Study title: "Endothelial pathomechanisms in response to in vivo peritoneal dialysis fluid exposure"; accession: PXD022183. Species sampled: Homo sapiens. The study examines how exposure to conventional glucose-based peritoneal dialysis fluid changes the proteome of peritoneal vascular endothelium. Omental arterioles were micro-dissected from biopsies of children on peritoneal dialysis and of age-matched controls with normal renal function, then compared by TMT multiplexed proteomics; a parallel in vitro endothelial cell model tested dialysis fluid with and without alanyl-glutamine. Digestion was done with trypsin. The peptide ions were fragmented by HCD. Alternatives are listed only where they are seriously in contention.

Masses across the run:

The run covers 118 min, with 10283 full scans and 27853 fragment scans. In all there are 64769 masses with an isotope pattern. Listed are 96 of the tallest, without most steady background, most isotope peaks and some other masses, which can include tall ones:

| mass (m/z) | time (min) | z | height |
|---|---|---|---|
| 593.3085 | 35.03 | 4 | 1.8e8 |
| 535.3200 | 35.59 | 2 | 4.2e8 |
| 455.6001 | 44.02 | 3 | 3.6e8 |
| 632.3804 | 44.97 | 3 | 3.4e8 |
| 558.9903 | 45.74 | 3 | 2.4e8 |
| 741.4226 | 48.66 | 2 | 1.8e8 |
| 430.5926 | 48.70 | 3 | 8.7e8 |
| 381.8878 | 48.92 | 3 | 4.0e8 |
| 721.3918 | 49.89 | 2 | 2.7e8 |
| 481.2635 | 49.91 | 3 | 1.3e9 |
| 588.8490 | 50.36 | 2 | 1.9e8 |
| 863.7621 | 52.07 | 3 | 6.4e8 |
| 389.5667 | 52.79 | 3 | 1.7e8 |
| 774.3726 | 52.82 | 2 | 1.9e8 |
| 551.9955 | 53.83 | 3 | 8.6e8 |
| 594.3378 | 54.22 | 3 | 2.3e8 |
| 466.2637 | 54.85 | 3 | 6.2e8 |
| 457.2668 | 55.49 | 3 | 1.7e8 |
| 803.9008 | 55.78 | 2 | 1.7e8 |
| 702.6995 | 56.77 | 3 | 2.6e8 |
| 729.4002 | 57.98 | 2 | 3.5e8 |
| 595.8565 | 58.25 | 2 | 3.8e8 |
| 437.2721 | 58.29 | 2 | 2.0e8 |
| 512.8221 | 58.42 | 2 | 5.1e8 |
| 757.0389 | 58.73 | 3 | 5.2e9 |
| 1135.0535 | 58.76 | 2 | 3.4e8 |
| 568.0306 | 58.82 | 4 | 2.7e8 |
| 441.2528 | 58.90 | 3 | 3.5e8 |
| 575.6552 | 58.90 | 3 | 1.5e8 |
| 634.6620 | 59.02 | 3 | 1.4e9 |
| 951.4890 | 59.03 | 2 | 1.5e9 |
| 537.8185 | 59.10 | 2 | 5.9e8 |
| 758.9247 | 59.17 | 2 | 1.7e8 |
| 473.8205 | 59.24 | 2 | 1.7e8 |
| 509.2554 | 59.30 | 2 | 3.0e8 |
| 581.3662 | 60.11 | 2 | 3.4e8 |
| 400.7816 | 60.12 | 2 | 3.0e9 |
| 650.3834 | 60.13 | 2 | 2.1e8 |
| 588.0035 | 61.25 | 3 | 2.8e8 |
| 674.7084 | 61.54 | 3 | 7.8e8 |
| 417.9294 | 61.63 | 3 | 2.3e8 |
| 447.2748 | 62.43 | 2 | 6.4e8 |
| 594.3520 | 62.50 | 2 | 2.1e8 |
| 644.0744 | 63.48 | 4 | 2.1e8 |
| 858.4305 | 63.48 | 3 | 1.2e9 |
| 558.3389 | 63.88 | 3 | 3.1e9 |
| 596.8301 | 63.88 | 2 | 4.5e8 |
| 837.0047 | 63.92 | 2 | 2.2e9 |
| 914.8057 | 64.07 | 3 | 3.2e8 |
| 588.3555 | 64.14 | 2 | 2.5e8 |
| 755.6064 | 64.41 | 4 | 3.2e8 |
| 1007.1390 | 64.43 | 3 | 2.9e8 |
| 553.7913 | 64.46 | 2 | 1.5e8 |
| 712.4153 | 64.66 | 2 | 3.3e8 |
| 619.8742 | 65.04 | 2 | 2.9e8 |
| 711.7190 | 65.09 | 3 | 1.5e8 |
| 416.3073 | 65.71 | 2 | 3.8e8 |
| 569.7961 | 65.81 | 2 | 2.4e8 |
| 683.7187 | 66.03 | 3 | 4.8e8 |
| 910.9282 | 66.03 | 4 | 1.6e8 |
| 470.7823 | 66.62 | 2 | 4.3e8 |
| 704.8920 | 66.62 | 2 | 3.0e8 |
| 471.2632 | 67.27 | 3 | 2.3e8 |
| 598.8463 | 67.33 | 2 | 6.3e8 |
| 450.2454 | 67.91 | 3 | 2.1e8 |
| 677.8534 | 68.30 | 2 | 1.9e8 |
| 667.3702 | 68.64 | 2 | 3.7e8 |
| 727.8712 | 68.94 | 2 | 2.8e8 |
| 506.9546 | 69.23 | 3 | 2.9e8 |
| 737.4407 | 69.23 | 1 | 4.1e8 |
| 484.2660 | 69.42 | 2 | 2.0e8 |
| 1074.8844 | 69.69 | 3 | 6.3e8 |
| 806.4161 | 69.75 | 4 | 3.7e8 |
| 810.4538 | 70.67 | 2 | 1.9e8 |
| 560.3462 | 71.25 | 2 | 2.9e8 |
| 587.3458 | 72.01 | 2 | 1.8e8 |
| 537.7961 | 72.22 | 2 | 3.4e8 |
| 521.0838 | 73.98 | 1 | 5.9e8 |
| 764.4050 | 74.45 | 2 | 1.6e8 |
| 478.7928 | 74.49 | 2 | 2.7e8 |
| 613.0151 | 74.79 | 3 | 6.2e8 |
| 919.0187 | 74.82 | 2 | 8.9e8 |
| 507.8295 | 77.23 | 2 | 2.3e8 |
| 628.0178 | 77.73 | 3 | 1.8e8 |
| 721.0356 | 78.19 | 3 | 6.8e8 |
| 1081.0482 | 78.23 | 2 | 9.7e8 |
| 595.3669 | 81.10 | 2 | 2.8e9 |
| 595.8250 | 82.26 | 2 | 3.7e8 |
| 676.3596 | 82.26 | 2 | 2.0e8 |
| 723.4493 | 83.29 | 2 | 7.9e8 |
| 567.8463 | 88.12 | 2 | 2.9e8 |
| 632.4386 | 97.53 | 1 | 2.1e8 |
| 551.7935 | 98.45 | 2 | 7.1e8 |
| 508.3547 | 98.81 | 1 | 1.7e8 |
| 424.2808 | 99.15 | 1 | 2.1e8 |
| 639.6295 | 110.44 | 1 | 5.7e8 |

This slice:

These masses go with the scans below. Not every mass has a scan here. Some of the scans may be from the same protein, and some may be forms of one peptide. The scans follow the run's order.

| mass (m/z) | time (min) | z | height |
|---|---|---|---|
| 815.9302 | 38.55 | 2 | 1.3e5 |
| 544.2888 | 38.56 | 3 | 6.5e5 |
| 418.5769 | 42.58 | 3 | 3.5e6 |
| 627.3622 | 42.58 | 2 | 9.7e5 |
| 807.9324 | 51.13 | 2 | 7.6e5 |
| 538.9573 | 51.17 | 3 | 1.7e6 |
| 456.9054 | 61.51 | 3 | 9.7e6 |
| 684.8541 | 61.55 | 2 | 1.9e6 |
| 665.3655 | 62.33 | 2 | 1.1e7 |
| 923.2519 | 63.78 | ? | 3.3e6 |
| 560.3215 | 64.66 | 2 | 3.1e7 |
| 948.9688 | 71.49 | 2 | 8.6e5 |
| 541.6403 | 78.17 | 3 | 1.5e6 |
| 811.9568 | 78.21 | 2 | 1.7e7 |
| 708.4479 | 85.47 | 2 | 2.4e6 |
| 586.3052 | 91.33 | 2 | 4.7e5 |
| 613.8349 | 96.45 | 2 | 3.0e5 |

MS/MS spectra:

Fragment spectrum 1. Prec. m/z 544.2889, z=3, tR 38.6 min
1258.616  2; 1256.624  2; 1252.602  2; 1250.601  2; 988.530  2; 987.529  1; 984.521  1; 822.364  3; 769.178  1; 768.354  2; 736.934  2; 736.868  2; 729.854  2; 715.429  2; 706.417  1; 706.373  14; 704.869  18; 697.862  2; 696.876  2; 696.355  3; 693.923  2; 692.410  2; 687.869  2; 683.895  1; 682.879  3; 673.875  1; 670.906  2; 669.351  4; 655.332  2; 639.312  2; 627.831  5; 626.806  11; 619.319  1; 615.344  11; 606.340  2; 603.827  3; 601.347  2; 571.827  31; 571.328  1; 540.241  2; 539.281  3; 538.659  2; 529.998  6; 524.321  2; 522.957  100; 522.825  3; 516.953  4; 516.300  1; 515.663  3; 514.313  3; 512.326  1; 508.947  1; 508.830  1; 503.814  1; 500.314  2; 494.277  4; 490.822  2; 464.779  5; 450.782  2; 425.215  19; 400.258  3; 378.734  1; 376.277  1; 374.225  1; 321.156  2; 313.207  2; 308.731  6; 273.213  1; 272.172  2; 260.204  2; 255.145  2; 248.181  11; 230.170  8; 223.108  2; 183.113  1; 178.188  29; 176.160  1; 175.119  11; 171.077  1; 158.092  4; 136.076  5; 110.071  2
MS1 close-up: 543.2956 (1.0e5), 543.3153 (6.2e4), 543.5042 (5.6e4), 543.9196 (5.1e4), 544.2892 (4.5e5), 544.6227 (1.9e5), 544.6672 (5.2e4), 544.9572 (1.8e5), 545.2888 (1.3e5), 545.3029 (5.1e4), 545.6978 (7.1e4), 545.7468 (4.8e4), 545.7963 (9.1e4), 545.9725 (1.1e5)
Best match: (+229.16)-M(+15.99)K(+229.16)EEVDSYR (0.90)
Protein: Acetyl-CoA carboxylase 2 (ACACB, O00763)
Fragment assignments:
- Y immonium, 136.076
- y1-NH3, 158.092
- y1, 175.119
- intact tag, 230.170
- y2-NH3, 321.156
- y3, 425.215
- parent-CH4SO+++, 522.957
- y4, 540.241
- b6++, 603.827
- y8-NH3++, 619.319
- y8++, 627.831
- y5, 639.312
- y6, 768.354

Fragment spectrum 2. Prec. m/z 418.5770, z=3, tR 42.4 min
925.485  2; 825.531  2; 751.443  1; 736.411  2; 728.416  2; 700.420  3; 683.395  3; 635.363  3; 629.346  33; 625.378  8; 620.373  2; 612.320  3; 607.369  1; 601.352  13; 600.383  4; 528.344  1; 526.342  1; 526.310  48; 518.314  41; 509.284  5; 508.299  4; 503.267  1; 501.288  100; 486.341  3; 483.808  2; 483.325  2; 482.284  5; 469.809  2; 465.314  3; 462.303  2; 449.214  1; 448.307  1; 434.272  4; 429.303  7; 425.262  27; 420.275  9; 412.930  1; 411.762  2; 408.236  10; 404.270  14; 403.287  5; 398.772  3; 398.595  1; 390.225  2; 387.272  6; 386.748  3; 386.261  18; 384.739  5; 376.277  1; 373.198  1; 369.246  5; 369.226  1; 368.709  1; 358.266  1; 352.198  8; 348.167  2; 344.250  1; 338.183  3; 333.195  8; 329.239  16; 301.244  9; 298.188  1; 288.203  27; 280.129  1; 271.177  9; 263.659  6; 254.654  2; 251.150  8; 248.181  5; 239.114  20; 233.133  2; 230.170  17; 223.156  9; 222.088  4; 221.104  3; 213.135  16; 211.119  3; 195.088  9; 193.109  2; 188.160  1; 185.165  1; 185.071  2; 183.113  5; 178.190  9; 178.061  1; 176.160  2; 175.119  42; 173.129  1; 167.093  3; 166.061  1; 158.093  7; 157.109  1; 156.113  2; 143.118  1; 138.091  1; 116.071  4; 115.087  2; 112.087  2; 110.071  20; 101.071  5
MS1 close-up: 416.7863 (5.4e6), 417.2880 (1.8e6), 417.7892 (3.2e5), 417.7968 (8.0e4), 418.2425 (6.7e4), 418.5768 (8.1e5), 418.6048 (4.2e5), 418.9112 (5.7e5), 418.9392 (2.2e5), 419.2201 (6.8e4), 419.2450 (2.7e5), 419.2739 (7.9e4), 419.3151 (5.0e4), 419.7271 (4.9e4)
Best match: (+229.16)-VGDQVTHIR (0.99)
Protein: Tyrosine-protein phosphatase non-receptor type 6 (PTPN6, P29350)
Fragment assignments:
- Q immonium, 101.071
- H immonium, 110.071
- R-NH3 immonium, 112.087
- y1-H2O, 157.109
- y1-NH3, 158.093
- y1, 175.119
- internal-TH-CO, 211.119
- y3++, 213.135
- internal-TH-H2O, 221.104
- internal-HI-CO, 223.156
- intact tag, 230.170
- internal-TH, 239.114
- internal-HI, 251.150
- y4-H2O++, 254.654
- y4++, 263.659
- y2-NH3, 271.177
- y2, 288.203
- a1, 301.244
- b1, 329.239
- internal-VTH, 338.183
- internal-THI, 352.198
- a2, 358.266
- y6-NH3++, 368.709
- b2, 386.261
- y3-NH3, 408.236
- y3, 425.262
- b3, 501.288
- y4-H2O, 508.299
- y4-NH3, 509.284
- y4, 526.310
- a4, 601.352
- y5-H2O, 607.369
- b4-NH3, 612.320
- y5, 625.378
- b4, 629.346
- a5, 700.420
- b5, 728.416
- y6-NH3, 736.411
- y8, 925.485

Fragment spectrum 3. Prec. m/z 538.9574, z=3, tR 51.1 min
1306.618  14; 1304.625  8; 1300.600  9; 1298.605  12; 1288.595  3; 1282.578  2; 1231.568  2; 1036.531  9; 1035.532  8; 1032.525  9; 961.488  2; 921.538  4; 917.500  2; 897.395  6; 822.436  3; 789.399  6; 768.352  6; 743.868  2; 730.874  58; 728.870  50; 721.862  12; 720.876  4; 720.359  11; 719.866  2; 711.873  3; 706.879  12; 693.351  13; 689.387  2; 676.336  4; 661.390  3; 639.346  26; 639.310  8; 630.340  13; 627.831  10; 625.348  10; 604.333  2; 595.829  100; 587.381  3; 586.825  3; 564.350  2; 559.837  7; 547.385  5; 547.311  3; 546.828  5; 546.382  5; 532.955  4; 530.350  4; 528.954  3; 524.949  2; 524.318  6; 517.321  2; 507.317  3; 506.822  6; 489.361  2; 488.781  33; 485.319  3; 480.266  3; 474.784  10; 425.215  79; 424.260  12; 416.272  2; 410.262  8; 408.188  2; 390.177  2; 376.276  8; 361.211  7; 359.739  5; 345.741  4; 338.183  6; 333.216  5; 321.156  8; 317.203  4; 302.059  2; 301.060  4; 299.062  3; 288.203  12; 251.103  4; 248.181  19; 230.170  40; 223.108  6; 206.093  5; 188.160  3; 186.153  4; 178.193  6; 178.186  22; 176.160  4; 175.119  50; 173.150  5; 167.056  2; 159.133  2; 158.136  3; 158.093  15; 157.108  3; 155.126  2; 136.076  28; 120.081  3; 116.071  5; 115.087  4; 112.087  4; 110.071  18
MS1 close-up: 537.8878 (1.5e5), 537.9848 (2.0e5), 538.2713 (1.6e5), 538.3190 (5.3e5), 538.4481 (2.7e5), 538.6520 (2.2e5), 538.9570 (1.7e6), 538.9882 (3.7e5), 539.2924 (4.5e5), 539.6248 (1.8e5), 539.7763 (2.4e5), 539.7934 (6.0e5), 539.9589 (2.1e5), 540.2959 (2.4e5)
Compared with scan 1, this peptide measures about 15.99 Da lighter. The peaks in common include that scan's y1, y3, y5, y6 and y8++. Moved by the same mass, divided by the ion's charge: scan 1's b6++ to 595.829.
Best match: (+229.16)-MK(+229.16)EEVDSYR (0.99)
Protein: Acetyl-CoA carboxylase 2 (ACACB, O00763)
Fragment assignments:
- R-NH3 immonium, 112.087
- Y immonium, 136.076
- y1-H2O, 157.108
- y1-NH3, 158.093
- y1, 175.119
- internal-SY-CO, 223.108
- intact tag, 230.170
- internal-SY, 251.103
- y2-NH3, 321.156
- a1, 333.216
- y2, 338.183
- b2++, 359.739
- b1, 361.211
- y3-NH3, 408.188
- b3++, 424.260
- y3, 425.215
- b4-NH3++, 480.266
- b4++, 488.781
- parent-H2O+++, 532.955
- b6-H2O++, 586.825
- b6++, 595.829
- y8++, 627.831
- b7-H2O++, 630.340
- y5, 639.310
- b7++, 639.346
- b8-H2O++, 711.873
- b8++, 720.876
- y6, 768.352
- y7, 897.395

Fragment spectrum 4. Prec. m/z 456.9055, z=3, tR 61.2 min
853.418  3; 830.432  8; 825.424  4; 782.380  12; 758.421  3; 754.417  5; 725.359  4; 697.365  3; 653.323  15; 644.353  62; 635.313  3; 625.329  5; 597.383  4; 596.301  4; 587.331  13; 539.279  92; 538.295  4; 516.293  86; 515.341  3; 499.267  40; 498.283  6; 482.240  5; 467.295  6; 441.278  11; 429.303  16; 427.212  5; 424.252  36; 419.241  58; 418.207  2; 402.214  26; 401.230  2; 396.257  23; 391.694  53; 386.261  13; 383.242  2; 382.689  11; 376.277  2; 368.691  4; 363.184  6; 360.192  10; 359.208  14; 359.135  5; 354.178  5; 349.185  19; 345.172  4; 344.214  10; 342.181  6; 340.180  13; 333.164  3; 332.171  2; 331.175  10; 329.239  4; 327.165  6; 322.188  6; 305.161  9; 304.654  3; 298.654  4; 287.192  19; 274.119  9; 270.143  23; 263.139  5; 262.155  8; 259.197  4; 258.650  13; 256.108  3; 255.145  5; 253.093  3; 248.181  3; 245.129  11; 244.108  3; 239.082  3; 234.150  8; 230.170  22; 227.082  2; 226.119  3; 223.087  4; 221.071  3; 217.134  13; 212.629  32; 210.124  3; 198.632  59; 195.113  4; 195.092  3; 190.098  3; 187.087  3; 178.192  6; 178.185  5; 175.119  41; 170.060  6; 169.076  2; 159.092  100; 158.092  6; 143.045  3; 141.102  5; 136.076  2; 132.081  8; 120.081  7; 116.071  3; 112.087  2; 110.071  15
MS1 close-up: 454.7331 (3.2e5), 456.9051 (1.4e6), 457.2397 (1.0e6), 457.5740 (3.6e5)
Best match: (+229.16)-GHDWGAPPFR (0.99)
Protein: Sushi domain-containing protein 2 (SUSD2, Q9UGT4)
Fragment assignments:
- H immonium, 110.071
- R-NH3 immonium, 112.087
- F immonium, 120.081
- y1-NH3, 158.092
- W immonium, 159.092
- y1, 175.119
- internal-PP, 195.113
- y3++, 210.124
- b2++, 212.629
- internal-PF-CO, 217.134
- internal-GAP, 226.119
- intact tag, 230.170
- internal-WG, 244.108
- internal-PF, 245.129
- internal-HD, 253.093
- y4++, 258.650
- a1, 259.197
- b3++, 270.143
- b1, 287.192
- y2-NH3, 305.161
- y2, 322.188
- internal-PPF, 342.181
- b4-H2O++, 354.178
- internal-DWG, 359.135
- b4++, 363.184
- b5-H2O++, 382.689
- b5++, 391.694
- a2, 396.257
- y3-H2O, 401.230
- y3-NH3, 402.214
- b6-H2O++, 418.207
- y3, 419.241
- b2, 424.252
- b6++, 427.212
- y4-H2O, 498.283
- y4-NH3, 499.267
- y4, 516.293
- b3, 539.279
- y5, 587.331
- y6, 644.353
- a4, 697.365
- b4, 725.359
- b5, 782.380
- a6, 825.424
- y7, 830.432
- b6, 853.418

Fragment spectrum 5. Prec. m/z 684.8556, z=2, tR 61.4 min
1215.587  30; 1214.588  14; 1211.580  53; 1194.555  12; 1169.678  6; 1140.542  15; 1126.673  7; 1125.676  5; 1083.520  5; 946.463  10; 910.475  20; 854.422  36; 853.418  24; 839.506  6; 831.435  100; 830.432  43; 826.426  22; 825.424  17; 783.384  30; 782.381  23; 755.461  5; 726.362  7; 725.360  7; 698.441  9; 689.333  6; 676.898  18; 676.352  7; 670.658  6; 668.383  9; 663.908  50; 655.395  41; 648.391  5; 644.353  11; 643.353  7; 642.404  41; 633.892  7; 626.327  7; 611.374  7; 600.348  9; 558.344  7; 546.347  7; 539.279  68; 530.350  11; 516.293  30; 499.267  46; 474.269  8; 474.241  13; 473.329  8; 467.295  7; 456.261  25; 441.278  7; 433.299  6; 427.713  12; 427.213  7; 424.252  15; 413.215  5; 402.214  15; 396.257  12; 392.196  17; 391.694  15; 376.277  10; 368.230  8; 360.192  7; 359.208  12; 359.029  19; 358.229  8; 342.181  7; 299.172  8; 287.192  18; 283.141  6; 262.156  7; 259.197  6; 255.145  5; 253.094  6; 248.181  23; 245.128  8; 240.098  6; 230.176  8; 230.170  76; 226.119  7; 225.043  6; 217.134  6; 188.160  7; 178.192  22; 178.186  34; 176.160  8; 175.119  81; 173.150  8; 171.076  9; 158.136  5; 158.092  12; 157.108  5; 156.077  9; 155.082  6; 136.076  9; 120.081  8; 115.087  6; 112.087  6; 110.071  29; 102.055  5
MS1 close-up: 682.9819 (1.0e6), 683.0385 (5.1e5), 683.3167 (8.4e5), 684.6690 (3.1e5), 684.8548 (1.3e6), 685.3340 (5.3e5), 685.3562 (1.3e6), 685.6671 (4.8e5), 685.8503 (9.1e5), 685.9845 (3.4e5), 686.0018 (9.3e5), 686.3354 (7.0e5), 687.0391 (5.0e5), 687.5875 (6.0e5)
The same neutral mass as scan 4, in a different charge state and at about the same time. The peaks in common include that scan's b5, b5++, b6, b6++, y1, y4, y6 and y7.
Best match: (+229.16)-GHDWGAPPFR (0.99)
Protein: Sushi domain-containing protein 2 (SUSD2, Q9UGT4)
Fragment assignments:
- H immonium, 110.071
- R-NH3 immonium, 112.087
- F immonium, 120.081
- y1-H2O, 157.108
- y1-NH3, 158.092
- y1, 175.119
- internal-GAP, 226.119
- intact tag, 230.170
- a1, 259.197
- b1, 287.192
- internal-PPF, 342.181
- b5++, 391.694
- a2, 396.257
- y3-NH3, 402.214
- b2, 424.252
- b6++, 427.213
- y4-NH3, 499.267
- y4, 516.293
- b3, 539.279
- y6, 644.353
- b4, 725.360
- b5, 782.381
- a6, 825.424
- y7, 830.432
- b6, 853.418

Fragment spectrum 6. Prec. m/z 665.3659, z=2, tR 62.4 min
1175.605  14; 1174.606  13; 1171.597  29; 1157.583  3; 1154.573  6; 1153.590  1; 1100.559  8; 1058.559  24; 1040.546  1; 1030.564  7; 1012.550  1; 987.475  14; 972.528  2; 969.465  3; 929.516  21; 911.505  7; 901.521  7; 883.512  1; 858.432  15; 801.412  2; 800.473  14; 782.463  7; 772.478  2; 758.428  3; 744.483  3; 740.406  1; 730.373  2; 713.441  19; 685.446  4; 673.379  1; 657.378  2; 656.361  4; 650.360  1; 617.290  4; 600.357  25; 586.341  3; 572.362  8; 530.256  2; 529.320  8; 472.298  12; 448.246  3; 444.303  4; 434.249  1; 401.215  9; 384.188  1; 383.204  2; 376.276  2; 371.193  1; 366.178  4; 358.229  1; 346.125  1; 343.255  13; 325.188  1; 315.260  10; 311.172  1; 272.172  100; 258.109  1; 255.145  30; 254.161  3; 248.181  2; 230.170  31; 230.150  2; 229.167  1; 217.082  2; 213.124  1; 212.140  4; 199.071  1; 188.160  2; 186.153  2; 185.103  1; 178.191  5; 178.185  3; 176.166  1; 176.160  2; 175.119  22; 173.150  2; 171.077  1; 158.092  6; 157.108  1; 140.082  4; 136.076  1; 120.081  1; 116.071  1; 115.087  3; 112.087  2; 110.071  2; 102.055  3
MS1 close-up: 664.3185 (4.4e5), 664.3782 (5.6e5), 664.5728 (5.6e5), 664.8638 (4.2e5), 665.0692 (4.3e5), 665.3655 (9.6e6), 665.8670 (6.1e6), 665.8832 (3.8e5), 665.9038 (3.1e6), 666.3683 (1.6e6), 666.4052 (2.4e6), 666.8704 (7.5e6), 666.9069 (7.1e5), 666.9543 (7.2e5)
Best match: (+229.16)-LEGALSEEPR (0.99)
Protein: Ankyrin-1 (ANK1, P16157)
Fragment assignments:
- E immonium, 102.055
- R-NH3 immonium, 112.087
- y1-H2O, 157.108
- y1-NH3, 158.092
- y1, 175.119
- internal-SE-H2O, 199.071
- internal-SE, 217.082
- intact tag, 230.170
- y2-H2O, 254.161
- y2-NH3, 255.145
- internal-EGA, 258.109
- y2, 272.172
- a1, 315.260
- b1, 343.255
- internal-SEE, 346.125
- internal-EGAL, 371.193
- y3-H2O, 383.204
- y3-NH3, 384.188
- y3, 401.215
- a2, 444.303
- b2, 472.298
- b3, 529.320
- y4, 530.256
- a4, 572.362
- b4, 600.357
- y5, 617.290
- parent-H2O++, 656.361
- a5, 685.446
- b5, 713.441
- y6, 730.373
- a6, 772.478
- b6-H2O, 782.463
- b6, 800.473
- y7, 801.412
- y8, 858.432
- a7, 901.521
- b7-H2O, 911.505
- b7, 929.516
- y9-H2O, 969.465
- y9, 987.475
- a8, 1030.564
- b8-H2O, 1040.546
- b8, 1058.559

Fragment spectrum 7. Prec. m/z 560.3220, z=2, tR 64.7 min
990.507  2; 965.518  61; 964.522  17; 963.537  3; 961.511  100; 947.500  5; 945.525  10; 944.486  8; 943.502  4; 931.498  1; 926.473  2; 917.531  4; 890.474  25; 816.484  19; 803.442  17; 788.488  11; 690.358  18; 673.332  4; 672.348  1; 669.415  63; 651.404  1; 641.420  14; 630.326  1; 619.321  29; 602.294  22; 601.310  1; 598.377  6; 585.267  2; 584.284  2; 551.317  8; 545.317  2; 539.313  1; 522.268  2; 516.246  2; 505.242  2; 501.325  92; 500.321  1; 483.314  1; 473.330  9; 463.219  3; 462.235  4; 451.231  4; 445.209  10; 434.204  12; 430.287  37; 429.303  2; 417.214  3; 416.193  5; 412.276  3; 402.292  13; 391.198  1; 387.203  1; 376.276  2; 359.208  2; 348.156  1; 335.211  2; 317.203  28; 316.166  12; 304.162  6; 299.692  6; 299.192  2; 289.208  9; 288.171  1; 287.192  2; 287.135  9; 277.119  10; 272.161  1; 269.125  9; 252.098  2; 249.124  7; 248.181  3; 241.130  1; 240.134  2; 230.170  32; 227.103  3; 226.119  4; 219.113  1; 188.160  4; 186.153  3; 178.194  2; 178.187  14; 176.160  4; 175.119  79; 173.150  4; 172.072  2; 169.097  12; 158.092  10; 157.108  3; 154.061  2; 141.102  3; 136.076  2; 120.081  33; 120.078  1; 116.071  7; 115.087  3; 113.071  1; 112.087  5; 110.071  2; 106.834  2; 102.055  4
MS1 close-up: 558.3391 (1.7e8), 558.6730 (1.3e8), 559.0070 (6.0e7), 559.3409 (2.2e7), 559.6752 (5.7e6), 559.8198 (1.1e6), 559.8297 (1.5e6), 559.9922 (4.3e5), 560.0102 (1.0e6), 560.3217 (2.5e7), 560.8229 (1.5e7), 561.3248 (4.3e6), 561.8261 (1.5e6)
Best match: (+229.16)-SLAPAFER (0.99)
Protein: D-glutamate cyclase, mitochondrial (DGLUCY, Q7Z3D6)
Fragment assignments:
- E immonium, 102.055
- R-NH3 immonium, 112.087
- F immonium, 120.081
- internal-AP-CO, 141.102
- y1-H2O, 157.108
- y1-NH3, 158.092
- internal-AP, 169.097
- y1, 175.119
- internal-AF, 219.113
- intact tag, 230.170
- internal-APA, 240.134
- internal-FE-CO, 249.124
- internal-FE, 277.119
- y2-NH3, 287.135
- a1, 289.208
- y2, 304.162
- internal-PAF, 316.166
- b1, 317.203
- internal-AFE, 348.156
- internal-APAF, 387.203
- a2, 402.292
- b2-H2O, 412.276
- b2, 430.287
- y3-NH3, 434.204
- internal-PAFE, 445.209
- y3, 451.231
- a3, 473.330
- b3-H2O, 483.314
- b3, 501.325
- y4-NH3, 505.242
- y4, 522.268
- parent-H2O++, 551.317
- b4, 598.377
- y5-H2O, 601.310
- y5-NH3, 602.294
- y5, 619.321
- a5, 641.420
- b5-H2O, 651.404
- b5, 669.415
- y6-H2O, 672.348
- y6-NH3, 673.332
- y6, 690.358
- a6, 788.488
- y7, 803.442
- b6, 816.484
- a7, 917.531
- b7, 945.525

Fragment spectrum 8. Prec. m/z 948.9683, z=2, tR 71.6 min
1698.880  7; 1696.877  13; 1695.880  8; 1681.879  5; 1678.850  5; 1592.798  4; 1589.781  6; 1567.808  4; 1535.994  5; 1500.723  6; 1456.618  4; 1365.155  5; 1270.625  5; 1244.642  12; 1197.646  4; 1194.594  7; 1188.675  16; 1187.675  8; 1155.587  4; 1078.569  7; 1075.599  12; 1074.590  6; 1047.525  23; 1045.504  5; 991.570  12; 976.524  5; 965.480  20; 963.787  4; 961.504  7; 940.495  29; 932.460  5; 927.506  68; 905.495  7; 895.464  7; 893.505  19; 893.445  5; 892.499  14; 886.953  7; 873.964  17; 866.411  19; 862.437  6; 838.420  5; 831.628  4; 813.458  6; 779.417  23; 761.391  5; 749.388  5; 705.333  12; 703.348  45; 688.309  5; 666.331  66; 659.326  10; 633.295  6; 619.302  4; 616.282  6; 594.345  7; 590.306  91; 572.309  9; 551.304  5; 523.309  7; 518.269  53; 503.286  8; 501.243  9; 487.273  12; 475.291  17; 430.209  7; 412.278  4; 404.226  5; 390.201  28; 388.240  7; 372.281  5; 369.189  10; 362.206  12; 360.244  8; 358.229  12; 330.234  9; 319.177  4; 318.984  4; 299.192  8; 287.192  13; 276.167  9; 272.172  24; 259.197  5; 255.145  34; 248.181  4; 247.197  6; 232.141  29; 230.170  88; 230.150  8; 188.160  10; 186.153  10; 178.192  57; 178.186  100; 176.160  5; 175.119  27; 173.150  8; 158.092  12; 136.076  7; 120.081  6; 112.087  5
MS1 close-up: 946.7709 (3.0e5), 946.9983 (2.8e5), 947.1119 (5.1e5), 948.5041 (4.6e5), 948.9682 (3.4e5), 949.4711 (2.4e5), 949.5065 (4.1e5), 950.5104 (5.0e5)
Best match: (+229.16)-QETDYVLNN(+0.98)GFNPR (0.99)
Protein: 1-phosphatidylinositol 4,5-bisphosphate phosphodiesterase delta-3 (PLCD3, Q8N3E9)
Fragment assignments:
- R-NH3 immonium, 112.087
- F immonium, 120.081
- Y immonium, 136.076
- y1-NH3, 158.092
- y1, 175.119
- intact tag, 230.170
- y2-NH3, 255.145
- y2, 272.172
- a1, 330.234
- b1, 358.229
- y3-NH3, 369.189
- b2, 487.273
- y5, 590.306
- y6-NH3, 688.309
- b4, 703.348
- y6, 705.333
- a5, 838.420
- b5, 866.411
- y8, 932.460
- b6, 965.480
- b7, 1078.569
- y10, 1194.594

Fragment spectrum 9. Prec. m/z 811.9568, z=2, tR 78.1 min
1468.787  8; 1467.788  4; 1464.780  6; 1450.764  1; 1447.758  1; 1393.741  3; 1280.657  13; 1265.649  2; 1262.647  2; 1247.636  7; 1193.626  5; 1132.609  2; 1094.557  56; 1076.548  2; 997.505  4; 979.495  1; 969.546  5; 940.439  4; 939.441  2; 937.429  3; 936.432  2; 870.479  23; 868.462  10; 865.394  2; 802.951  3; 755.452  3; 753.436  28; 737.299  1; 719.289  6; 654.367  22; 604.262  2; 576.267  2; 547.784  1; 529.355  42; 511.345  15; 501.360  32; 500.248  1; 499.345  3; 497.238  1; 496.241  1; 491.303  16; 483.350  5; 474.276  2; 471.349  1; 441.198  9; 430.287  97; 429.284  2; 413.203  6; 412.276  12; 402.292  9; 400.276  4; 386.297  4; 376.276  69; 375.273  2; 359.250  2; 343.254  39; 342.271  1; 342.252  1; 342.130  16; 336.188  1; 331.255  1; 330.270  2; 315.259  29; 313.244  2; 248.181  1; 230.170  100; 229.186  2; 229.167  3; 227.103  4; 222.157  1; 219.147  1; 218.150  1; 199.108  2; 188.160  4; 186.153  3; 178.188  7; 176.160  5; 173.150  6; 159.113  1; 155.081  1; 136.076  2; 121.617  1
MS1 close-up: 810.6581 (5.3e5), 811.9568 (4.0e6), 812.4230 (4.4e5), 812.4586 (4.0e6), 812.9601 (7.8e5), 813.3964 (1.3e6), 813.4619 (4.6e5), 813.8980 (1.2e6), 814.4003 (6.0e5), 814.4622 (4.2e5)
Best match: (+229.16)-ISVPEDVYDK(+229.16) (0.99)
Protein: Acetyl-CoA carboxylase 2 (ACACB, O00763)
Fragment assignments:
- Y immonium, 136.076
- internal-PE-CO, 199.108
- internal-PE, 227.103
- intact tag, 230.170
- a1, 315.259
- internal-PED, 342.130
- b1, 343.254
- y1-NH3, 359.250
- y1, 376.276
- a2, 402.292
- b2-H2O, 412.276
- internal-SVPE, 413.203
- b2, 430.287
- internal-VPED, 441.198
- y2-NH3, 474.276
- y2, 491.303
- a3, 501.360
- b3-H2O, 511.345
- b3, 529.355
- y7++, 547.784
- internal-PEDVY, 604.262
- y3, 654.367
- internal-PEDVYD, 719.289
- y4, 753.436
- b5, 755.452
- parent-H2O++, 802.951
- y5, 868.462
- b6, 870.479
- b7, 969.546
- y6-H2O, 979.495
- y6, 997.505
- y7-H2O, 1076.548
- y7, 1094.557
- b8, 1132.609
- y8, 1193.626
- b9, 1247.636
- y9-H2O, 1262.647
- y9, 1280.657

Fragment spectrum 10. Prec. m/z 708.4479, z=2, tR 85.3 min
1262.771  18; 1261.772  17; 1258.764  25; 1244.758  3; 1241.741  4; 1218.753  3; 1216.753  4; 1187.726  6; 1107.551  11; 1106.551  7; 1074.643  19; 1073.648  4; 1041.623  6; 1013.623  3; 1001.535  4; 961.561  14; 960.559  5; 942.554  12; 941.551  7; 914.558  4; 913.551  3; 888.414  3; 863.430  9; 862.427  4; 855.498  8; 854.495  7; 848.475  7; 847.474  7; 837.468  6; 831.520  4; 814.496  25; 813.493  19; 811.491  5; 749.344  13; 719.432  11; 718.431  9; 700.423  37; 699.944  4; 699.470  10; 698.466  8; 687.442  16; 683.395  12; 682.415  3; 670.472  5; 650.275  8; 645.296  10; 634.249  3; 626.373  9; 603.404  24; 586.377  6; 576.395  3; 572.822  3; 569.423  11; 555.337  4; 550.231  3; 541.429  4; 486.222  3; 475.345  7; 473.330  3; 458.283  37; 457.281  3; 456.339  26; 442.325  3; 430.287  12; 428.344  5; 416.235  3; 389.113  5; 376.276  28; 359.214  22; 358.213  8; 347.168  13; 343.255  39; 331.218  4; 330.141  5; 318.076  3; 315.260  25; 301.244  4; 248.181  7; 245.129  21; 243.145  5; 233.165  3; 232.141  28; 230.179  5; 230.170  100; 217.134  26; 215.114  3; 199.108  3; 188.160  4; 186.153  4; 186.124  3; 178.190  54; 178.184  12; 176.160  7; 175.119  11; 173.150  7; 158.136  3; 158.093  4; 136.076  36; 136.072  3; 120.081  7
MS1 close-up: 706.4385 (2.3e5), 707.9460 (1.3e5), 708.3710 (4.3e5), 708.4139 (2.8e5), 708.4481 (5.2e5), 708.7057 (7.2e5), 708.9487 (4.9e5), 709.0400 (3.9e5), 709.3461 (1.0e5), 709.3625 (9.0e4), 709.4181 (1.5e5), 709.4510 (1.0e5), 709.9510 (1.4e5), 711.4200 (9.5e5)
Best match: (+229.16)-LLLEDQVK(+229.16) (0.99)
Protein: Acetyl-CoA carboxylase 2 (ACACB, O00763)
Fragment assignments:
- intact tag, 230.170
- a1, 315.260
- b1, 343.255
- y1, 376.276
- a2, 428.344
- b2, 456.339
- y2, 475.345
- internal-LEDQ, 486.222
- a3, 541.429
- b3, 569.423
- y3-NH3, 586.377
- y3, 603.404
- a4, 670.472
- b4, 698.466
- y4-H2O, 700.423
- y4, 718.431
- b5, 813.493
- y5, 847.474
- y5 isotope, 848.475
- a6, 913.551
- b6, 941.551
- y6-H2O, 942.554
- y6, 960.559
- y7, 1073.648

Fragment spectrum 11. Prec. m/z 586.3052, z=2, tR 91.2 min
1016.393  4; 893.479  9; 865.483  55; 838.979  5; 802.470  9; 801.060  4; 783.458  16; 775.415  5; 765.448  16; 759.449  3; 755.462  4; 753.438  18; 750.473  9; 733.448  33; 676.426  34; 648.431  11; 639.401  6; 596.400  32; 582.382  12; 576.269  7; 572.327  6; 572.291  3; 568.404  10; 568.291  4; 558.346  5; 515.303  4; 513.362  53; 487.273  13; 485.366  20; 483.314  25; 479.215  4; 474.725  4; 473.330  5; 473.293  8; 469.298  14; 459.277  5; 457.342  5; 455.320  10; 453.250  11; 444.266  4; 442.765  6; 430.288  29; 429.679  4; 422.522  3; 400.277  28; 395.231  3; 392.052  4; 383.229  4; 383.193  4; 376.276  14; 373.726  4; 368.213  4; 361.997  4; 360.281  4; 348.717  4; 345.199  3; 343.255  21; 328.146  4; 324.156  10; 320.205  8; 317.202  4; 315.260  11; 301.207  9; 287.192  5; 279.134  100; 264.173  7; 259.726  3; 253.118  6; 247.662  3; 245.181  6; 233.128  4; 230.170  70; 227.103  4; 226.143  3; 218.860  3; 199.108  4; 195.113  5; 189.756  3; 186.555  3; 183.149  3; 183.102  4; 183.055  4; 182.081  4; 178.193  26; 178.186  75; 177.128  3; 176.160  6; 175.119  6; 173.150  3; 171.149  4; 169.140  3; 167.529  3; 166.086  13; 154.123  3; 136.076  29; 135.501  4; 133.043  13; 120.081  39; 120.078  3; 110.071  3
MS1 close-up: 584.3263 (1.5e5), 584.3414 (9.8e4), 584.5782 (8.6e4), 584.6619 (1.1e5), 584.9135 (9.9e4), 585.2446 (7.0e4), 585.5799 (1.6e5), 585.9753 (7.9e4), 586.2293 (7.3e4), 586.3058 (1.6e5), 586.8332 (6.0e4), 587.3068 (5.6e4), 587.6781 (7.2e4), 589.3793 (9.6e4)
Best match: (+229.16)-LGLYGC(+57.02)PY (0.99)
Protein: Contactin-associated protein 1 (CNTNAP1, P78357)
Fragment assignments:
- C(cam) immonium, 133.043
- Y immonium, 136.076
- y1, 182.081
- intact tag, 230.170
- y2, 279.134
- a1, 315.260
- b1, 343.255
- b2, 400.277
- a3, 485.366
- b3, 513.362
- a4, 648.431
- b4, 676.426
- b5, 733.448
- a6, 865.483
- b6, 893.479

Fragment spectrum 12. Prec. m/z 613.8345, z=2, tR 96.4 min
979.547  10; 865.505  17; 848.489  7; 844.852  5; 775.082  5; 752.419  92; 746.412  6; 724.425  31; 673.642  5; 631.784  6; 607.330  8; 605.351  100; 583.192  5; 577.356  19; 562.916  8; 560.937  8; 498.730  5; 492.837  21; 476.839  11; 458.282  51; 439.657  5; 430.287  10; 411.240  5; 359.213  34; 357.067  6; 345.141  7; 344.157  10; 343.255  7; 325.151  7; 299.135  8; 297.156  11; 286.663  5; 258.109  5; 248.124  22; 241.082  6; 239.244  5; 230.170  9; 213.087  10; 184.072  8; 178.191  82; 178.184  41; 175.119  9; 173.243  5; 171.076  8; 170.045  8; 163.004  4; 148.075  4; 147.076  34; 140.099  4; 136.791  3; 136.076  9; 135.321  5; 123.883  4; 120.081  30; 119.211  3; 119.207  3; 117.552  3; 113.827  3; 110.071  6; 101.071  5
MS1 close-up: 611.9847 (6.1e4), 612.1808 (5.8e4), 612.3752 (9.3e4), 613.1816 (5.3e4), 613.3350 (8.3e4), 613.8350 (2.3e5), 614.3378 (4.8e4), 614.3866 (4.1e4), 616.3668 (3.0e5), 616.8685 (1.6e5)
Best match: (+229.16)-EVFFINTQ (0.99)
Protein: Acetyl-CoA carboxylase 2 (ACACB, O00763)
Fragment assignments:
- Q immonium, 101.071
- F immonium, 120.081
- y1, 147.076
- intact tag, 230.170
- y2, 248.124
- y3-H2O, 344.157
- y3-NH3, 345.141
- b1, 359.213
- a2, 430.287
- b2, 458.282
- a3, 577.356
- b3, 605.351
- a4, 724.425
- b4, 752.419
- b5, 865.505
- b6, 979.547

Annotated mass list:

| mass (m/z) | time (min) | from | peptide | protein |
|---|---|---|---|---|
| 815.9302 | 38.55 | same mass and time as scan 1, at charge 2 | (+229.16)-M(+15.99)K(+229.16)EEVDSYR | ACACB |
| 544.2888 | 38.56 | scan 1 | (+229.16)-M(+15.99)K(+229.16)EEVDSYR | ACACB |
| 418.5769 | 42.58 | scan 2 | (+229.16)-VGDQVTHIR | PTPN6 |
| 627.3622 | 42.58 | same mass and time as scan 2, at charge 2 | (+229.16)-VGDQVTHIR | PTPN6 |
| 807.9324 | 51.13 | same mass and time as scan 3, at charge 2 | (+229.16)-MK(+229.16)EEVDSYR | ACACB |
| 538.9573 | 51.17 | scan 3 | (+229.16)-MK(+229.16)EEVDSYR | ACACB |
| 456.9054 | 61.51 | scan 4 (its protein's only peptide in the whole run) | (+229.16)-GHDWGAPPFR | SUSD2 (rests on one peptide) |
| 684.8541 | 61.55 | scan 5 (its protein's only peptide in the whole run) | (+229.16)-GHDWGAPPFR | SUSD2 (rests on one peptide) |
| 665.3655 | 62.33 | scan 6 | (+229.16)-LEGALSEEPR | ANK1 |
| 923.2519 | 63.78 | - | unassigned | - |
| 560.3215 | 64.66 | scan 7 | (+229.16)-SLAPAFER | DGLUCY |
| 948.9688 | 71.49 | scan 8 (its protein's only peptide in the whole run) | (+229.16)-QETDYVLNN(+0.98)GFNPR | PLCD3 (rests on one peptide) |
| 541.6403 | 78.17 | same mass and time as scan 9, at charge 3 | (+229.16)-ISVPEDVYDK(+229.16) | ACACB |
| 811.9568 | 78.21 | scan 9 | (+229.16)-ISVPEDVYDK(+229.16) | ACACB |
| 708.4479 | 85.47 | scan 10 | (+229.16)-LLLEDQVK(+229.16) | ACACB |
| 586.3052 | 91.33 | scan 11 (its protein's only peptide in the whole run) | (+229.16)-LGLYGC(+57.02)PY | CNTNAP1 (rests on one peptide) |
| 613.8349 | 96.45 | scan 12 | (+229.16)-EVFFINTQ | ACACB |

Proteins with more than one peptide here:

- Scans 1, 3, 9, 10 and 12: 4 peptides of Acetyl-CoA carboxylase 2 (ACACB, O00763). These scans cover residues 422-431, 870-878, 1102-1109 and 2333-2340 of its 2458 residues.